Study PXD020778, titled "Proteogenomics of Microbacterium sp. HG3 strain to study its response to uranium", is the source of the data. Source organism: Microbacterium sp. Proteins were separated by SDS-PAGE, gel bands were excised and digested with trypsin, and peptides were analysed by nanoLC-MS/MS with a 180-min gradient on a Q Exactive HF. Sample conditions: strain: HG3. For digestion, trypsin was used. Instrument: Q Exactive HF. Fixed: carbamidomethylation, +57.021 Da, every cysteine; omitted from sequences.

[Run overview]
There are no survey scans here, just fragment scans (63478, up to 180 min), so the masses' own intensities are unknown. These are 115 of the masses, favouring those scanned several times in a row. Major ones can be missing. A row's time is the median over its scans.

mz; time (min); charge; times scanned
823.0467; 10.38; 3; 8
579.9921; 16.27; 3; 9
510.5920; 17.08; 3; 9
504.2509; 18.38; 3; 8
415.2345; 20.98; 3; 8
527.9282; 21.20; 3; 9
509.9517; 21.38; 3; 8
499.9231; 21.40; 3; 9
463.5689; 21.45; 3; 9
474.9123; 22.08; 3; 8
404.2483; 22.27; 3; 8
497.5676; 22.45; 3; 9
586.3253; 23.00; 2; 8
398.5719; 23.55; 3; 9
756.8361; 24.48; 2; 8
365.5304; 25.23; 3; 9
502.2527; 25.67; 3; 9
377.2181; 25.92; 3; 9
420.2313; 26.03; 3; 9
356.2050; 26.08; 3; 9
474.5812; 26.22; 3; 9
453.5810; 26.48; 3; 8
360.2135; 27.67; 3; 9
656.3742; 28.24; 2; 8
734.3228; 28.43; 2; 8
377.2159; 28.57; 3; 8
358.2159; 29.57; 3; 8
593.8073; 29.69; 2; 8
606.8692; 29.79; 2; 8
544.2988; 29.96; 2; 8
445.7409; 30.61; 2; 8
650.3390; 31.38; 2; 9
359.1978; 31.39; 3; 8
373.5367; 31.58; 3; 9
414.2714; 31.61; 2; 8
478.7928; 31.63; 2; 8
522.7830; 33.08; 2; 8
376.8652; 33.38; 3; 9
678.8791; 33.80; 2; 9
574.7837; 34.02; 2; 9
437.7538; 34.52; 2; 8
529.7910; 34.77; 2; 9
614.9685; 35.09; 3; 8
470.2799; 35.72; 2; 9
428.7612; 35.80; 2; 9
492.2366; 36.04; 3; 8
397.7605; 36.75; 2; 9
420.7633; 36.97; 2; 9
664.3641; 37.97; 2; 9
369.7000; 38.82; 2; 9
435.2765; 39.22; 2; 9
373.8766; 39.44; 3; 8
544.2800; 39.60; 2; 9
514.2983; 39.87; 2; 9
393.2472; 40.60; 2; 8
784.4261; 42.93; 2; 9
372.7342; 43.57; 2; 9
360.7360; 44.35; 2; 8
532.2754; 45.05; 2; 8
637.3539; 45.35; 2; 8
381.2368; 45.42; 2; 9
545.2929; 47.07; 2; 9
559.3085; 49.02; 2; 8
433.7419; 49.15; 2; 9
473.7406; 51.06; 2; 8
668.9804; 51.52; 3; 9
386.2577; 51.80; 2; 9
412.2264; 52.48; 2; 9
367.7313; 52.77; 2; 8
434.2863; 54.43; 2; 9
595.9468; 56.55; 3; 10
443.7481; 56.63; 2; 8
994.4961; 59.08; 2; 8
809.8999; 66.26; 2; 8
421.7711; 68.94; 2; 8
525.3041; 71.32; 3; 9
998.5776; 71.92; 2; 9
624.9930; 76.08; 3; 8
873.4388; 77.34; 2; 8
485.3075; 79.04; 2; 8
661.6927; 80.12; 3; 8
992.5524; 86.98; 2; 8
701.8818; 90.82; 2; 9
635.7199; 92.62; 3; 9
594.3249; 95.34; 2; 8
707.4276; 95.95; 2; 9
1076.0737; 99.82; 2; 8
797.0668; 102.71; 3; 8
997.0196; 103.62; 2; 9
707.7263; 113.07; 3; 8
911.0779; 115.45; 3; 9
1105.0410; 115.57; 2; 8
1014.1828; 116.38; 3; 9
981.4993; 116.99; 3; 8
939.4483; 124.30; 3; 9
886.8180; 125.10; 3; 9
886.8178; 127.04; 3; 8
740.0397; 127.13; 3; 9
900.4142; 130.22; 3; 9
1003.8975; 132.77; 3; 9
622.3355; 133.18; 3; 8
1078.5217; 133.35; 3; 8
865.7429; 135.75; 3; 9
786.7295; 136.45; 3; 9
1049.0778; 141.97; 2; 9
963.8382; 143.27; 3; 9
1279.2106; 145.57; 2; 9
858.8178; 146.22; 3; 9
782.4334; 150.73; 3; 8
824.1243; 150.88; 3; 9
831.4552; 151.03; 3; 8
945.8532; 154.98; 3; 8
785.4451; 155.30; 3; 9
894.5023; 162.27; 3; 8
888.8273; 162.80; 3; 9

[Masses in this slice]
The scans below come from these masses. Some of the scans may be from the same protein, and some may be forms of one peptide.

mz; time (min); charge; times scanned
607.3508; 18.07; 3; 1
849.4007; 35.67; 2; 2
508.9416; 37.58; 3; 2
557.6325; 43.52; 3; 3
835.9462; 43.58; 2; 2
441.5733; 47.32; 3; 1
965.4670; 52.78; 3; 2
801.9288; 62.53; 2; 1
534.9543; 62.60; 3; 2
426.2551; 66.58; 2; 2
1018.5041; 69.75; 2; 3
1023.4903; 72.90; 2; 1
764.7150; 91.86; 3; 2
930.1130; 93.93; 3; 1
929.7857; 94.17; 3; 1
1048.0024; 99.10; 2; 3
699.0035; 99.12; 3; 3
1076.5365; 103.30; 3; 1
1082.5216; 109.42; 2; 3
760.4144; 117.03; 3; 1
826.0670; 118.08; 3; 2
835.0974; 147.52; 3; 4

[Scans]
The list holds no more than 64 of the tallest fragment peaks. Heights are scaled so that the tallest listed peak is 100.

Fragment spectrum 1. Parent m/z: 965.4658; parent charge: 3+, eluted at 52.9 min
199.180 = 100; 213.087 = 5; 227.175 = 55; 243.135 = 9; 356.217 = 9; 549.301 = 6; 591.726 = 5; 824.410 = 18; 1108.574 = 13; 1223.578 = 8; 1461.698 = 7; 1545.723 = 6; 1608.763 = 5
Annotation:
ion	m/z
y5	549.301
y8 +STS	824.410
y12	1108.574
y13 +D	1223.578
y15 +TH	1461.698
b2 +LI	227.175
b3 +E	356.217
a2	199.180
internal IE	243.135
Rank 1: LIETGADSEVATVM[Oxidation]THDGGAVSTSLSSSR - 0.90

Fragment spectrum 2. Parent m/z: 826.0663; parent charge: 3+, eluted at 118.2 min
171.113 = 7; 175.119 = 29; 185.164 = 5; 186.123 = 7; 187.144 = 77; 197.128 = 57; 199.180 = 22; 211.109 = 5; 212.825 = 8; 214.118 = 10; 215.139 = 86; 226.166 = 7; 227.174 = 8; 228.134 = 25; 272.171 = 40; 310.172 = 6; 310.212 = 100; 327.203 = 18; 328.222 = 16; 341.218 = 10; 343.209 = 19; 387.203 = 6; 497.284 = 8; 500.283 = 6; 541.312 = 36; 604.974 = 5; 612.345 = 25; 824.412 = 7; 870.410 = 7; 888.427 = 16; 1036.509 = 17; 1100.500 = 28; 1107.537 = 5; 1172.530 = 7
Annotation: none made
Rank 1: no peptide assigned

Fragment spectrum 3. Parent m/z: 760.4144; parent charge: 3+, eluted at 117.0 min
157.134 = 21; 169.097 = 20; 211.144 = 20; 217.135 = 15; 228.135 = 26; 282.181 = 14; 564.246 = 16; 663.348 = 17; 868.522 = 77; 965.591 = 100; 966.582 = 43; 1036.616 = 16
Annotation:
ion	m/z
y8	868.522
y9 +P	965.591
y10 +A	1036.616
b2 +LN	228.135
b7-NH3	663.348
internal PA	169.097
internal PAI	282.181
internal PFGFD	564.246
Rank 1: LNIGNPAPFGFDAPPAIVEALR - 0.60

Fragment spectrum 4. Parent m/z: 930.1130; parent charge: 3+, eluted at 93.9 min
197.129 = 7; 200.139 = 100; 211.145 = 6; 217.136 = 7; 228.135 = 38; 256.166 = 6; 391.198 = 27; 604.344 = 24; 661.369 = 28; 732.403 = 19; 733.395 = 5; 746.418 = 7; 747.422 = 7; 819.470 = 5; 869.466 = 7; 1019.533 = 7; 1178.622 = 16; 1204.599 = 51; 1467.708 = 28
Annotation:
ion	m/z
y5	661.369
y6 +A	732.403
y7 +H	869.466
y11	1467.708
b2 +NL	228.135
b3 +Y	391.198
a2	200.139
internal PI	211.145
Rank 1: NLYSLYQEAHTPWEWHAPIFER via the M+1 peak - 0.70; or NLYSLYQ[Deamidated]EAHTPWEWHAPIFER - 0.15
A deamidated peptide is hard to tell from a heavier isotope of the unmodified one.

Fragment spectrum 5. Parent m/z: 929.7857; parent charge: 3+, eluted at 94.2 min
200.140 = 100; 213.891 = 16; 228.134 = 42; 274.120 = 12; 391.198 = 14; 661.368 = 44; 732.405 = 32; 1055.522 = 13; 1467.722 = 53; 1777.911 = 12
Annotation:
ion	m/z
y5	661.368
y6 +A	732.405
y11	1467.722
b2 +NL	228.134
b3 +Y	391.198
a2	200.140
Rank 1: NLYSLYQEAHTPWEWHAPIFER - 0.90

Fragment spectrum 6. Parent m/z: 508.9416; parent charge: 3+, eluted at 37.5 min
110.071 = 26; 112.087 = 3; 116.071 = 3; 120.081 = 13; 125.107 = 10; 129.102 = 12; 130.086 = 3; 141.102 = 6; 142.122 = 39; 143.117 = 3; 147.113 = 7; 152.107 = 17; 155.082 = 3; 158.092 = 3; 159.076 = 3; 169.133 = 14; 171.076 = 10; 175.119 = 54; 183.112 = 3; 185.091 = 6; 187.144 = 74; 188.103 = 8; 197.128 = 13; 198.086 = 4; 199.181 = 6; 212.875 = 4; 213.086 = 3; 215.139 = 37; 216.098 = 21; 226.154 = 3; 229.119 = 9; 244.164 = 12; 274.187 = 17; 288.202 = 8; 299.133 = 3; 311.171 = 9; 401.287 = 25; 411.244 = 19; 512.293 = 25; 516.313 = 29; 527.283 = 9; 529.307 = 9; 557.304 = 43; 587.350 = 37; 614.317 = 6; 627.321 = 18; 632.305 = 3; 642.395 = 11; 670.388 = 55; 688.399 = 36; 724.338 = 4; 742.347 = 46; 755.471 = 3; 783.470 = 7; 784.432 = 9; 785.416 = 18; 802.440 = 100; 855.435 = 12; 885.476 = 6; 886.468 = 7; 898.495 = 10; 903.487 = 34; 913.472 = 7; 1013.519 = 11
Annotation:
ion	m/z
y1 +R	175.119
y2 +V	274.187
y3 +H	411.244
y4 +T	512.293
y5 +D	627.321
y6 +D	742.347
y7 +L	855.435
b2 +GT	159.076
b3 2+ +R	158.092
b5 +LE	557.304
b6 +L	670.388
b7 +L	783.470
b8 +D	898.495
b9 +D	1013.519
y6-H2O	724.338
a5	529.307
a6	642.395
immonium H	110.071
immonium R-NH3	112.087
Rank 1: GTRLELLDDTHVR - 0.99
Probable co-eluting peptide: LTNTADLIR, charge 2, m/z 508.79; its peaks: b2 215.139, y2 288.202, y3 401.287, y4 516.313, y5 587.350, y6 688.399, y7 802.440, y8 903.487

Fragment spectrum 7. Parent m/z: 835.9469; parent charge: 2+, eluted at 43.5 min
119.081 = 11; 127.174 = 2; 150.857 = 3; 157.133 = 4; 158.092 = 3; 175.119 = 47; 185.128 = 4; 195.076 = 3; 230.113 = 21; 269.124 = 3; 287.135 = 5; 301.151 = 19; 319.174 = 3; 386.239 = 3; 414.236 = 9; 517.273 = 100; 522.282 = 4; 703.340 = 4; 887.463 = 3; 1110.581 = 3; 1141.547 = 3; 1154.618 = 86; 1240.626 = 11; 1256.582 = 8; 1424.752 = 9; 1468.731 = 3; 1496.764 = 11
Annotation:
ion	m/z
y1 +R	175.119
y5	517.273
y7 +AD	703.340
y9 +LA	887.463
y10 2+ +R	522.282
b2 +TQ	230.113
b3 +A	301.151
b4 +I	414.236
b11	1154.618
b15	1496.764
y1-NH3	158.092
y2-NH3	287.135
y12-NH3	1240.626
y14-NH3	1424.752
a4	386.239
internal AI-CO	157.133
internal AI	185.128
Rank 1: TQAIVDRLAADGGVER - 0.99

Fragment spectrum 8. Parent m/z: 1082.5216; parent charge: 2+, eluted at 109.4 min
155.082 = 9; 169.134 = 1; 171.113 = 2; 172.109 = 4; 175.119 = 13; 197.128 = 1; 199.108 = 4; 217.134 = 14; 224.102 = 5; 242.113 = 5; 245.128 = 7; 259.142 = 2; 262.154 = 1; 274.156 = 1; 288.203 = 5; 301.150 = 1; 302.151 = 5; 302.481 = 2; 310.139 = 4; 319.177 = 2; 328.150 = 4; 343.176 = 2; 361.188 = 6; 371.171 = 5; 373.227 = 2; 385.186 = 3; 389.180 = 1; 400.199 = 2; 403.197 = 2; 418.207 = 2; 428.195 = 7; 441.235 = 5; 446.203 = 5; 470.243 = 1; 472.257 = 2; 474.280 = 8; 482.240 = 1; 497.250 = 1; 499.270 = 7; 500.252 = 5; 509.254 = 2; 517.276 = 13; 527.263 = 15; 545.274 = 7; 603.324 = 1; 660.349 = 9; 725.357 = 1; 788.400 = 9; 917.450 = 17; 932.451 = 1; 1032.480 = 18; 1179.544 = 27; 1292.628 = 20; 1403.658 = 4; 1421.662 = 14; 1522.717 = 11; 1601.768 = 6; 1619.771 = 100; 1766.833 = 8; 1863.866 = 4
Annotation:
ion	m/z
y1 +R	175.119
y2 +L	288.203
y3 +W	474.280
y4 +E	603.324
y5 +G	660.349
y6 +Q	788.400
y7 +E	917.450
y8 +D	1032.480
y9 +F	1179.544
y10 +L	1292.628
y11 +E	1421.662
y12 +T	1522.717
y13 +P	1619.771
y14 +F	1766.833
y15 2+ +P	932.451
b4	301.150
b6 +PF	545.274
y11-H2O	1403.658
y13-H2O	1601.768
b6-H2O	527.263
b8-H2O	725.357
a6	517.276
internal GP	155.082
internal PT-CO	171.113
internal PT	199.108
internal PF-CO	217.134
internal SGP-H2O	224.102
internal SGP	242.113
internal PF	245.128
internal GPF	302.151
internal PTE-H2O	310.139
internal PTE	328.150
internal SGPF	389.180
internal PTEL	441.235
Rank 1: VGSGPFPTELFDEQGEWLR - 0.99

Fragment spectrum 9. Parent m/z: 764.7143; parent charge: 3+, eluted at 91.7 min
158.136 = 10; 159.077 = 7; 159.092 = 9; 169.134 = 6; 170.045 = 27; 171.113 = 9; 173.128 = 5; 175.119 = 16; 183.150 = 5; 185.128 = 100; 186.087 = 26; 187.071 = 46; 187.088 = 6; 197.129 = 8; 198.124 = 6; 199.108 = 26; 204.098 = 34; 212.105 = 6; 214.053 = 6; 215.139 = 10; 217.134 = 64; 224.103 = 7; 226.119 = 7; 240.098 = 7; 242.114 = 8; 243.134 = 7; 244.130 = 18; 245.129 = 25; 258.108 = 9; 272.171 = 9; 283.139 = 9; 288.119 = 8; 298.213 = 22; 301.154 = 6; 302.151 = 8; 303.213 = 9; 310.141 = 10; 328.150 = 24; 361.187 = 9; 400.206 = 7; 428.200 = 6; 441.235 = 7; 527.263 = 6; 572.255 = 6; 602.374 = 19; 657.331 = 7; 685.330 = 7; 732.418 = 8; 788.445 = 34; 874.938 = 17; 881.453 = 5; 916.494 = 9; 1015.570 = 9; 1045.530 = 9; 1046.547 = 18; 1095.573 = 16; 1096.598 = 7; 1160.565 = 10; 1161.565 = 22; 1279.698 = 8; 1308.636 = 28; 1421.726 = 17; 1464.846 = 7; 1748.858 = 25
Relative to scan 8, the neutral mass is about 128.09 Da heavier. The peaks in common include that scan's b4. Shifted by that mass: that scan's y1 to 303.213 (y2 here), y3 to 602.374 (y4 here), y5 to 788.445 (y6 here), y6 to 916.494 (y7 here), y7 to 1045.530 (y8 here).
Annotation:
ion	m/z
y2 +RK	303.213
y4 +WL	602.374
y6 +GE	788.445
y7 +Q	916.494
y8 +E	1045.530
y9 +D	1160.565
b3 +VGS	244.130
b4 +G	301.154
b3-H2O	226.119
b4-H2O	283.139
b6-H2O	527.263
immonium W	159.092
Rank 1: VGSGPFPTELFDEQGEWLRK - 0.90

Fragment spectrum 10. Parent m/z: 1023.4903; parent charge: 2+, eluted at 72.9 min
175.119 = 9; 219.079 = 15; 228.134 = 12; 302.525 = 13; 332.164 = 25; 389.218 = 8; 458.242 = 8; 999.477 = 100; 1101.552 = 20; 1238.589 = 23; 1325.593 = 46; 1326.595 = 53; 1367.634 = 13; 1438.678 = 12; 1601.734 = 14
Annotation:
ion	m/z
y1 +R	175.119
y11	1238.589
y12 +E	1367.634
y13 +A	1438.678
y14 +Y	1601.734
b2 +SM	219.079
b3 +I	332.164
Rank 1: SMILYAEHSFNASTFTAR - 0.90

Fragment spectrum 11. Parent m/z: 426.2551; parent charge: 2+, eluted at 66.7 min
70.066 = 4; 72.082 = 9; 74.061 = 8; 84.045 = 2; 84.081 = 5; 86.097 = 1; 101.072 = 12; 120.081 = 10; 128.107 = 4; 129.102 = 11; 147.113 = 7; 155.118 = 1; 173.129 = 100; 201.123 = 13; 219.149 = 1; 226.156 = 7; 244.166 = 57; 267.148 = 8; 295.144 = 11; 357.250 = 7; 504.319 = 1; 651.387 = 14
Annotation:
ion	m/z
y1 +K	147.113
y2 +P	244.166
y3 +L	357.250
y4 +F	504.319
y5 +F	651.387
b2 +TV	201.123
y1-H2O	129.102
y2-H2O	226.156
a1	74.061
a2	173.129
internal FF-CO	267.148
internal FF	295.144
immonium P	70.066
immonium V	72.082
immonium K-NH3	84.081
immonium L/I	86.097
immonium F	120.081
Rank 1: TVFFLPK - 0.99

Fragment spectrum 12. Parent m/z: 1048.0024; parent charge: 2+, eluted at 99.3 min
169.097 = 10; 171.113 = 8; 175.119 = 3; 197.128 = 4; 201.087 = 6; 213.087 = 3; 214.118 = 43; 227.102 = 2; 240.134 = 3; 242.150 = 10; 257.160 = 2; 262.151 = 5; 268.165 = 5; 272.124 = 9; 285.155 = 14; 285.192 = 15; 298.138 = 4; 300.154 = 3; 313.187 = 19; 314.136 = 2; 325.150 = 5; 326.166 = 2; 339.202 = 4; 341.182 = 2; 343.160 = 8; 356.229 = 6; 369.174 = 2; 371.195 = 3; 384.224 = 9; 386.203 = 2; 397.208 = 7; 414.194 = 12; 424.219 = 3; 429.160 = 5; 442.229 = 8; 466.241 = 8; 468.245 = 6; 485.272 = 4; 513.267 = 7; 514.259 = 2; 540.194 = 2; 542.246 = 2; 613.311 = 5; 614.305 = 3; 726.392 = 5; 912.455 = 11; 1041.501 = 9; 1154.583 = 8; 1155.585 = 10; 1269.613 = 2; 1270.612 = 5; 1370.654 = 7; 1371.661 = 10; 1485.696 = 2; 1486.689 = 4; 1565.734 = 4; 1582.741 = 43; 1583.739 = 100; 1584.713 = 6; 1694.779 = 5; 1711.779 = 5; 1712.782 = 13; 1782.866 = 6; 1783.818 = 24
Annotation:
ion	m/z
y1 +R	175.119
y2 +S	262.151
y4 +GF	466.241
y5 +F	613.311
y6 +L	726.392
y8 +GE	912.455
y9 +E	1041.501
y10 +I	1154.583
y11 +D	1269.613
y12 +T	1370.654
y13 +D	1485.696
y14 +P	1582.741
y15 +E	1711.779
b3 +AAA	214.118
b4 +V	313.187
b5 +A	384.224
b6 +E	513.267
a4	285.192
a5	356.229
a6	485.272
internal AAV	242.150
internal AEP	298.138
internal VAE	300.154
internal PDT	314.136
internal VAEP	397.208
internal PDTD	429.160
internal PDTDI	542.246
y10 13C	1155.585
y12 13C	1371.661
y13 13C	1486.689
Rank 1: AAAVAEPDTDIEGELFGFSR - 0.99

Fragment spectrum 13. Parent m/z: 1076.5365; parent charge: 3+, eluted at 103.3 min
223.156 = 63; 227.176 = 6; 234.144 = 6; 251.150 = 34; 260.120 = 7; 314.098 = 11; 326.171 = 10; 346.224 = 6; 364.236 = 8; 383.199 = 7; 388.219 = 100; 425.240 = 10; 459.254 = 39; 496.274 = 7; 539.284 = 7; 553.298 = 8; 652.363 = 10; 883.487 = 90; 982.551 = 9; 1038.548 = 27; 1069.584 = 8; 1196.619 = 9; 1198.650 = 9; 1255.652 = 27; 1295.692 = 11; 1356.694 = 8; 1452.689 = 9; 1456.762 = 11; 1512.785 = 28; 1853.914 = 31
Annotation:
ion	m/z
y2 +SK	234.144
y4 +PG	388.219
y5 +A	459.254
y9	883.487
y10 +V	982.551
y11 +S	1069.584
y12 +E	1198.650
y13 +G	1255.652
y14 +T	1356.694
b6	553.298
b7 +V	652.363
b11	1038.548
b13 +SA	1196.619
b14 +V	1295.692
internal PVE	326.171
internal VPVE	425.240
internal PVEVA	496.274
internal PADGVV	539.284
Rank 1: IPADGVVTEGVSAVDESMLTGESVPVEVAPGSK via the M+1 peak - 0.90

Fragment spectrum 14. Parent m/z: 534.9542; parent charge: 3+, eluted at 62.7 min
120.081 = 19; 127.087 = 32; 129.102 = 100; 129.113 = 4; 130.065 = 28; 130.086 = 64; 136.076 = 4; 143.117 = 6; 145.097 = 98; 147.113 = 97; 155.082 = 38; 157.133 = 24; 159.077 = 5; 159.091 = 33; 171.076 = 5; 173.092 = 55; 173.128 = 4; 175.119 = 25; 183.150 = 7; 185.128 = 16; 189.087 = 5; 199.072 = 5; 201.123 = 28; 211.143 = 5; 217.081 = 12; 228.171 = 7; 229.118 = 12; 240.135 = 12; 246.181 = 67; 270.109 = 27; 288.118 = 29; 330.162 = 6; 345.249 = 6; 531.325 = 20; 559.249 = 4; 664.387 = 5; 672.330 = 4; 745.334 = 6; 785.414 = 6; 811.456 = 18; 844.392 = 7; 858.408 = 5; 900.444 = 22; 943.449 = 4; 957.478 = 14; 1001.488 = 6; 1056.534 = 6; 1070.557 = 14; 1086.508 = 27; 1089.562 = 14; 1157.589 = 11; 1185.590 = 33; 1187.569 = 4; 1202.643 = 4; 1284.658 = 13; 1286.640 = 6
Annotation:
ion	m/z
y1 +K	147.113
y2 +V	246.181
y3 +V	345.249
y3 2+	173.128
y4 +W	531.325
y9	1089.562
y10 +L	1202.643
b2 +AT	173.092
b3 +D	288.118
y1-H2O	129.102
y1-NH3	130.086
y2-H2O	228.171
b2-H2O	155.082
b3-H2O	270.109
a2	145.097
internal TD-CO	189.087
internal TD-H2O	199.072
internal DL-CO	201.123
internal TD	217.081
internal DL	229.118
internal TDL	330.162
immonium R	129.113
immonium W	159.091
Rank 1: ATDLLGERTDWVVK - 0.99

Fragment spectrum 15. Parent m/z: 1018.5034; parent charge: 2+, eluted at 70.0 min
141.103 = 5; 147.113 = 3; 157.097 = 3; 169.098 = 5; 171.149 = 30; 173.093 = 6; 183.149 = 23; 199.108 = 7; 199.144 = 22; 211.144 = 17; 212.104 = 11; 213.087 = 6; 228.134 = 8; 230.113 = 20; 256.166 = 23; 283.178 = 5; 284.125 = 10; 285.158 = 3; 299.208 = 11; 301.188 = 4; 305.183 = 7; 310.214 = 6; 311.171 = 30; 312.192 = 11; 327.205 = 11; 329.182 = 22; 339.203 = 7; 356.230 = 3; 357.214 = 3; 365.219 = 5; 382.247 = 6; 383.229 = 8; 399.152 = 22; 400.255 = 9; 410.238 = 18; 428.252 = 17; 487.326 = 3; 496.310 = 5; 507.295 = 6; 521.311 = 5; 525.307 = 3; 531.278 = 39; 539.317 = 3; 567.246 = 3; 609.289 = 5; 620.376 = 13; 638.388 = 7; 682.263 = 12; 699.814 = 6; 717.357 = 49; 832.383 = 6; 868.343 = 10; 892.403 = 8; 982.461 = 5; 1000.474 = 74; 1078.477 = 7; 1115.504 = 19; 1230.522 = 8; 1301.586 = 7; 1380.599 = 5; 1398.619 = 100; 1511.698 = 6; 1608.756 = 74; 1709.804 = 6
Annotation:
ion	m/z
y1 +K	147.113
y3 +GT	305.183
y5 +PE	531.278
y6 +W	717.357
y7 +D	832.383
y9 +PA	1000.474
y10 +D	1115.504
y11 +D	1230.522
y13 +PA	1398.619
y13 2+	699.814
y14 +L	1511.698
y15 +P	1608.756
y16 +T	1709.804
b2 +VV	199.144
b3 +G	256.166
b4 +A	327.205
b5 +T	428.252
b6 +P	525.307
b7 +L	638.388
y9-H2O	982.461
y13-H2O	1380.599
b5-H2O	410.238
b6-H2O	507.295
b7-H2O	620.376
a2	171.149
a4	299.208
a5	400.255
internal PA-CO	141.103
internal VG	157.097
internal PA	169.098
internal AT	173.093
internal PL-CO	183.149
internal TP	199.108
internal PL	211.144
internal GAT-H2O	212.104
internal DP	213.087
internal VGA	228.134
internal GAT	230.113
internal PAD	284.125
internal TPL	312.192
internal VGAT	329.182
internal ATPL	383.229
internal PADD	399.152
internal PADDPA	567.246
internal PLPADD	609.289
Rank 1: VVGATPLPADDPADWPEGTK - 0.99

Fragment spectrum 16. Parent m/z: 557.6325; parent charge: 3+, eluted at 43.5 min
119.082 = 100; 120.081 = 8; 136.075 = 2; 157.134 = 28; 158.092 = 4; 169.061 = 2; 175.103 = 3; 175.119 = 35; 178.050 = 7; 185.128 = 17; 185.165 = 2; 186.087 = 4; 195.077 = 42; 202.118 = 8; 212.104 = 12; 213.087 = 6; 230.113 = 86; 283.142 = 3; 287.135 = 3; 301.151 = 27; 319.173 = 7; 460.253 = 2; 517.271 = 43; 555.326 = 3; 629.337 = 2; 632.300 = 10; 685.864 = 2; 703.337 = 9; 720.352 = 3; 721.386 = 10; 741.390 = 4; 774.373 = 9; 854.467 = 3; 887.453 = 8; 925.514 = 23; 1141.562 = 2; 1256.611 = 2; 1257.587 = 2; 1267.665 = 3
The same neutral mass as scan 7, in a different charge state and at about the same time. Shared peaks include that scan's b2, b3, y1, y5, y7 and y9.
Annotation:
ion	m/z
y1 +R	175.119
y3 2+ +VE	202.118
y4 +G	460.253
y5 +G	517.271
y6 +D	632.300
y7 +A	703.337
y8 +A	774.373
y9 +L	887.453
y12 2+ +VDR	629.337
y13 2+ +I	685.864
y14 2+ +A	721.386
b2 +TQ	230.113
b3 +A	301.151
y1-NH3	158.092
y2-NH3	287.135
y11-NH3	1141.562
b2-H2O	212.104
b2-NH3	213.087
b3-H2O	283.142
internal AI-CO	157.134
internal AI	185.128
Rank 1: TQAIVDRLAADGGVER - 0.99

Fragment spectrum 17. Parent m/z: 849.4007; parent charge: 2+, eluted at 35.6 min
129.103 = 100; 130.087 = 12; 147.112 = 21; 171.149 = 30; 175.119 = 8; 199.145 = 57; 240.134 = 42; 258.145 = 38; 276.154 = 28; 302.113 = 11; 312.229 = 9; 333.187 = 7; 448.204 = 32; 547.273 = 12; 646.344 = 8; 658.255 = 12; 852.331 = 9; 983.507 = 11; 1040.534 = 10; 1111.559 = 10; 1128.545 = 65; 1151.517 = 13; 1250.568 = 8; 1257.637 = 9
Annotation:
ion	m/z
y1 +K	147.112
y2 +E	276.154
y4 +GD	448.204
y5 +V	547.273
y6 +V	646.344
y9 +HTV	983.507
y10 +G	1040.534
y11 +A	1111.559
b3 +FN[Ammonia-loss]G	302.113
b7	658.255
b9 +GH	852.331
b12 +TVV	1151.517
b13 +V	1250.568
y1-H2O	129.103
y1-NH3	130.087
y2-H2O	258.145
internal VV-CO	171.149
internal VV	199.145
Rank 1: FN[Ammonia-loss]GGNNAGHTVVVGDEK - 0.50; or FNGGN[Ammonia-loss]NAGHTVVVGDEK - 0.10; or FNGGNN[Ammonia-loss]AGHTVVVGDEK - 0.10
Too few site-determining ions to place the modification firmly.

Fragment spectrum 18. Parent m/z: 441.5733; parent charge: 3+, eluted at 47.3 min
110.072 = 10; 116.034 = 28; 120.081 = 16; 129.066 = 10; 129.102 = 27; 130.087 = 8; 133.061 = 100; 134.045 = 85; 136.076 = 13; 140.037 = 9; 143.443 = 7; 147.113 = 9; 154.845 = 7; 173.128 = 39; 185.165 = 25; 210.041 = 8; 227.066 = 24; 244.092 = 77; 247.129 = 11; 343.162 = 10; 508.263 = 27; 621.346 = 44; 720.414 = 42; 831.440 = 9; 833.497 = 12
Annotation:
ion	m/z
y1 +D	134.045
y2 +I	247.129
b2 +DQ	244.092
b3 +V	343.162
y1-H2O	116.034
b2-NH3	227.066
b7-NH3	831.440
internal VRHD	508.263
immonium H	110.072
Rank 1: DQVIVRHDLID - 0.45; or DQVIVRHDLLD - 0.45
The I/L forms fit the peaks equally well.

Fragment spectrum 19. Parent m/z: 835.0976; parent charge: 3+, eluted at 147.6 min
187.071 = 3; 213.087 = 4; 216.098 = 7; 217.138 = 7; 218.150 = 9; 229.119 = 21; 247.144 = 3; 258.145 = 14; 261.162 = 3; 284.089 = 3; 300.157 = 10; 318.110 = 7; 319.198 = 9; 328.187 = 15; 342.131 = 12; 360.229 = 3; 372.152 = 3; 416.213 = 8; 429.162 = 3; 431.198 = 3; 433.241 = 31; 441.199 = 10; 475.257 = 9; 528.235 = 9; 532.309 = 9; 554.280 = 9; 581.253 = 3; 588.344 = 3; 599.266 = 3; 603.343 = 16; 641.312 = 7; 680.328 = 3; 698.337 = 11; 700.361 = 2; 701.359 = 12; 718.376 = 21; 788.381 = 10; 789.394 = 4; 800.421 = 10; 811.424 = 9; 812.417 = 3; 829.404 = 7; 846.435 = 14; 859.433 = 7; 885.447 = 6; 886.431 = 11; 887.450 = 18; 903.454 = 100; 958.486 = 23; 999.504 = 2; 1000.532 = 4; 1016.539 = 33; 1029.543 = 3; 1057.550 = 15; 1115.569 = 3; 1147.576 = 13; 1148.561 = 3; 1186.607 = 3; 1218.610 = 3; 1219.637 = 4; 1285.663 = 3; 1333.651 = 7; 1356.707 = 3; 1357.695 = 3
Annotation:
ion	m/z
y2 +AK	218.150
y3 +T	319.198
y4 +N	433.241
y5 +V	532.309
y6 +A	603.343
y7 +D	718.376
y8 +Q	846.435
y9 +G	903.454
y10 +I	1016.539
y11 +M	1147.576
y12 +A	1218.610
y13 +D	1333.651
b3 +AVS	258.145
b6 +PDE	599.266
b7 +V	698.337
b8 +L	811.424
b9 +F	958.486
b10 +V	1057.550
b12 +ID	1285.663
b13 +A	1356.707
y4-NH3	416.213
y7-H2O	700.361
y8-NH3	829.404
y9-H2O	885.447
y9-NH3	886.431
y10-NH3	999.504
b6-H2O	581.253
b7-H2O	680.328
internal DA	187.071
internal PD	213.087
internal NT	216.098
internal EV	229.119
internal FV	247.144
internal LF	261.162
internal IDA	300.157
internal DAM	318.110
internal VID	328.187
internal PDE	342.131
internal VLF	360.229
internal GQDA	372.152
internal SPDE	429.162
internal IDAM	431.198
internal PDEV	441.199
internal FVID	475.257
internal PDEVL	554.280
Rank 1: AVSPDEVLFVIDAMIGQDAVNTAK - 0.99

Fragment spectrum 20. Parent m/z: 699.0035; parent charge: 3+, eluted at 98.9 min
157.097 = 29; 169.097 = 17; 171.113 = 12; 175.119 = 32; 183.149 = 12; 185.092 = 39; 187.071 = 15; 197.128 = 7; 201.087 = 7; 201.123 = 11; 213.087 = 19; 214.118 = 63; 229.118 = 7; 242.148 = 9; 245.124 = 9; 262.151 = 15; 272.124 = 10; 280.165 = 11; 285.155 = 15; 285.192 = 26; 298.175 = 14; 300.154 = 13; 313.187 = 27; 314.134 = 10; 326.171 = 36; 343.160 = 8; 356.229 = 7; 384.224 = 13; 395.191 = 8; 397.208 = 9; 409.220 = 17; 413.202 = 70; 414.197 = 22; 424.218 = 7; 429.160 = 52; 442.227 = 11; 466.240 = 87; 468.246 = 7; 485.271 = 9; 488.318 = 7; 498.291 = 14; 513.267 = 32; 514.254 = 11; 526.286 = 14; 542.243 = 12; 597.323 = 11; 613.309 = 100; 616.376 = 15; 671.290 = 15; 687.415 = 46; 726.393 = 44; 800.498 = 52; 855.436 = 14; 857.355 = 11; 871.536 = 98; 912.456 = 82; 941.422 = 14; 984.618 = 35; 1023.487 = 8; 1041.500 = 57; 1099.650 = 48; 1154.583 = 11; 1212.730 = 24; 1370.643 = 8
The same neutral mass as scan 12, at another charge and at about the same time. Recurring here: that scan's y1, y2, y4, y5, y6, y8, y9 and y10.
Annotation:
ion	m/z
y1 +R	175.119
y2 +S	262.151
y3 +F	409.220
y4 +G	466.240
y5 +F	613.309
y6 +L	726.393
y7 +E	855.436
y8 +G	912.456
y9 +E	1041.500
y10 +I	1154.583
b3 +AAA	214.118
b4 +V	313.187
b5 +A	384.224
b6 +E	513.267
b10	941.422
y2-NH3	245.124
y9-H2O	1023.487
a4	285.192
a5	356.229
a6	485.271
internal AV	171.113
internal EG	187.071
internal AE	201.087
internal DI-CO	201.123
internal PD	213.087
internal DI	229.118
internal AAV	242.148
internal VAE	300.154
internal PDT	314.134
internal VAEP	397.208
internal PDTD	429.160
internal PDTDI	542.243
internal PDTDIE	671.290
Rank 1: AAAVAEPDTDIEGELFGFSR - 0.99
Probable co-eluting peptide: SPLDIALAQTVLR, charge 2, m/z 698.91; its peaks: b2 185.092, b3 298.175, b4 413.202, y4 488.318, b5 526.286, b6 597.323, y5 616.376, y6 687.415, y7 800.498, y8 871.536, y9 984.618, y10 1099.650, y11 1212.730

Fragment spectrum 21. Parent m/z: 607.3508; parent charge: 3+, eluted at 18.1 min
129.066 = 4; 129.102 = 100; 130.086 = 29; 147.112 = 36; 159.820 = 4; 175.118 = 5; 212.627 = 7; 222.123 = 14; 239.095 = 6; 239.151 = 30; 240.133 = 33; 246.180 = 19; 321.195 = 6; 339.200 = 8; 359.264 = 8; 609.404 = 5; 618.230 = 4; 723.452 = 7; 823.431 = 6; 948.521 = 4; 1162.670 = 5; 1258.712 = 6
Annotation:
ion	m/z
y1 +K	147.112
y2 +V	246.180
y3 +L	359.264
y5 +HL	609.404
y6 +N	723.452
y1-H2O	129.102
y1-NH3	130.086
b2-H2O	239.151
b2-NH3	240.133
b3-NH3	339.200
b8-H2O	823.431
internal GA	129.066
Rank 1: QKVEGALDQKNHLLVK - 0.90

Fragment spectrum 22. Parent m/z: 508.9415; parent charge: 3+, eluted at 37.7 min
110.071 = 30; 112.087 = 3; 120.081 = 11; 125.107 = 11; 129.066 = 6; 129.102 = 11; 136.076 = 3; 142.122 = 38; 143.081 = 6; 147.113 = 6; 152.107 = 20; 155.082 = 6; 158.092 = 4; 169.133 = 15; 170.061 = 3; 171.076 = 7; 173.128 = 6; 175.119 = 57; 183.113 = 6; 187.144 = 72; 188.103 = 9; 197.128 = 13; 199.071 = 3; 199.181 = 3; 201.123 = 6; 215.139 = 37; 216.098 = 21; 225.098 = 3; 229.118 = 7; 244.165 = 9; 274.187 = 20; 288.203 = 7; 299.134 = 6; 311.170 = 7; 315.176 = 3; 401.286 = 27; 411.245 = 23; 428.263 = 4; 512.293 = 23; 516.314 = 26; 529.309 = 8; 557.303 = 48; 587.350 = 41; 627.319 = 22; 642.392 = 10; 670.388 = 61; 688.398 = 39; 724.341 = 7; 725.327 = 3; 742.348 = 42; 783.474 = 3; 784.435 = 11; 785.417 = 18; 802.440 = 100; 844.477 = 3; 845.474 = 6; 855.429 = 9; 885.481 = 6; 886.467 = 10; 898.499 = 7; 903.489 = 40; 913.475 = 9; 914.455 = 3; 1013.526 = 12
The same precursor as scan 6 and at about the same time. The peaks in common include scan 6's b9, y1, y2, y3, y4, y5, y6 and y7.
Annotation:
ion	m/z
y1 +R	175.119
y2 +V	274.187
y3 +H	411.245
y4 +T	512.293
y5 +D	627.319
y6 +D	742.348
y7 +L	855.429
b3 +GTR	315.176
b3 2+	158.092
b4 +L	428.263
b5 +E	557.303
b6 +L	670.388
b7 +L	783.474
b8 +D	898.499
b9 +D	1013.526
y6-H2O	724.341
y6-NH3	725.327
a5	529.309
a6	642.392
immonium H	110.071
immonium R-NH3	112.087
Rank 1: GTRLELLDDTHVR - 0.99
Probable co-eluting peptide: LTNTADLIR, charge 2, m/z 508.79; its peaks: b2 215.139, y2 288.203, y3 401.286, y4 516.314, y5 587.350, y6 688.398, y7 802.440, y8 903.489

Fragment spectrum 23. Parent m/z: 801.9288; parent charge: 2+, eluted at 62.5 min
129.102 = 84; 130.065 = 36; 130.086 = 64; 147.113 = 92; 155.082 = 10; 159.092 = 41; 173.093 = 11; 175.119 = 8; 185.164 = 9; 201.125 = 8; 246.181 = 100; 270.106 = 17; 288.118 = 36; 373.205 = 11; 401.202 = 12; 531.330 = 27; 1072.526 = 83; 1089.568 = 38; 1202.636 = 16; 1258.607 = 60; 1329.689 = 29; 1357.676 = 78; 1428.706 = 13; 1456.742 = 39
Same neutral mass as scan 14, at another charge and at about the same time. The peaks in common include that scan's b2, b3, y1, y2, y4 and y9.
Annotation:
ion	m/z
y1 +K	147.113
y2 +V	246.181
y4 +WV	531.330
y9	1089.568
b2 +AT	173.093
b3 +D	288.118
b4 +L	401.202
b10	1072.526
b11 +W	1258.607
b12 +V	1357.676
b13 +V	1456.742
y1-H2O	129.102
y1-NH3	130.086
b2-H2O	155.082
b3-H2O	270.106
a4	373.205
immonium W	159.092
Rank 1: ATDLLGERTDWVVK - 0.99

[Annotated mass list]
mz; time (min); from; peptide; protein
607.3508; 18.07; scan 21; QKVEGALDQKNHLLVK; Adenylosuccinate synthase (A0ACD4B5X1)
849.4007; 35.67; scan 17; FN[Ammonia-loss]GGNNAGHTVVVGDEK (only a guess); Adenylosuccinate synthase (A0ACD4B5X1), if the peptide is right
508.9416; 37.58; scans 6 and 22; GTRLELLDDTHVR; -
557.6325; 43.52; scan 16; TQAIVDRLAADGGVER; -
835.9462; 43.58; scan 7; TQAIVDRLAADGGVER; -
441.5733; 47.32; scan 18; DQVIVRHDLID (I or L uncertain); a variant or close relative of Adenylosuccinate synthase (A0ACD4B5X1)
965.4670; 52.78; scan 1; LIETGADSEVATVM[Oxidation]THDGGAVSTSLSSSR; -
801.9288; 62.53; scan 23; ATDLLGERTDWVVK; Adenylosuccinate synthase (A0ACD4B5X1)
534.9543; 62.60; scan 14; ATDLLGERTDWVVK; Adenylosuccinate synthase (A0ACD4B5X1)
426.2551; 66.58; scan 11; TVFFLPK; -
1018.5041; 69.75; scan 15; VVGATPLPADDPADWPEGTK; -
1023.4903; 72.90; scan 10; SMILYAEHSFNASTFTAR; Citrate synthase (A0AAD3ZYN8)
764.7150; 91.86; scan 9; VGSGPFPTELFDEQGEWLRK; Adenylosuccinate synthase (A0ACD4B5X1)
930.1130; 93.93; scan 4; NLYSLYQEAHTPWEWHAPIFER via the M+1 peak (uncertain); -
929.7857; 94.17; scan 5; NLYSLYQEAHTPWEWHAPIFER; -
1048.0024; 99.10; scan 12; AAAVAEPDTDIEGELFGFSR; -
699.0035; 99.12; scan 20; AAAVAEPDTDIEGELFGFSR; -
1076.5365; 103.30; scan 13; IPADGVVTEGVSAVDESMLTGESVPVEVAPGSK via the M+1 peak; -
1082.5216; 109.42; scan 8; VGSGPFPTELFDEQGEWLR; Adenylosuccinate synthase (A0ACD4B5X1)
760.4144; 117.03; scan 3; LNIGNPAPFGFDAPPAIVEALR (uncertain); -
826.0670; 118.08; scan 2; no label; -
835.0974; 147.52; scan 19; AVSPDEVLFVIDAMIGQDAVNTAK; -

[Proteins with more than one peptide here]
- Scans 8, 9, 14, 18, 21 and 23: 5 peptides of Adenylosuccinate synthase (NMQ05_00465, A0ACD4B5X1, Microbacterium maritypicum) or of its close relatives. Scan 17 may belong here too.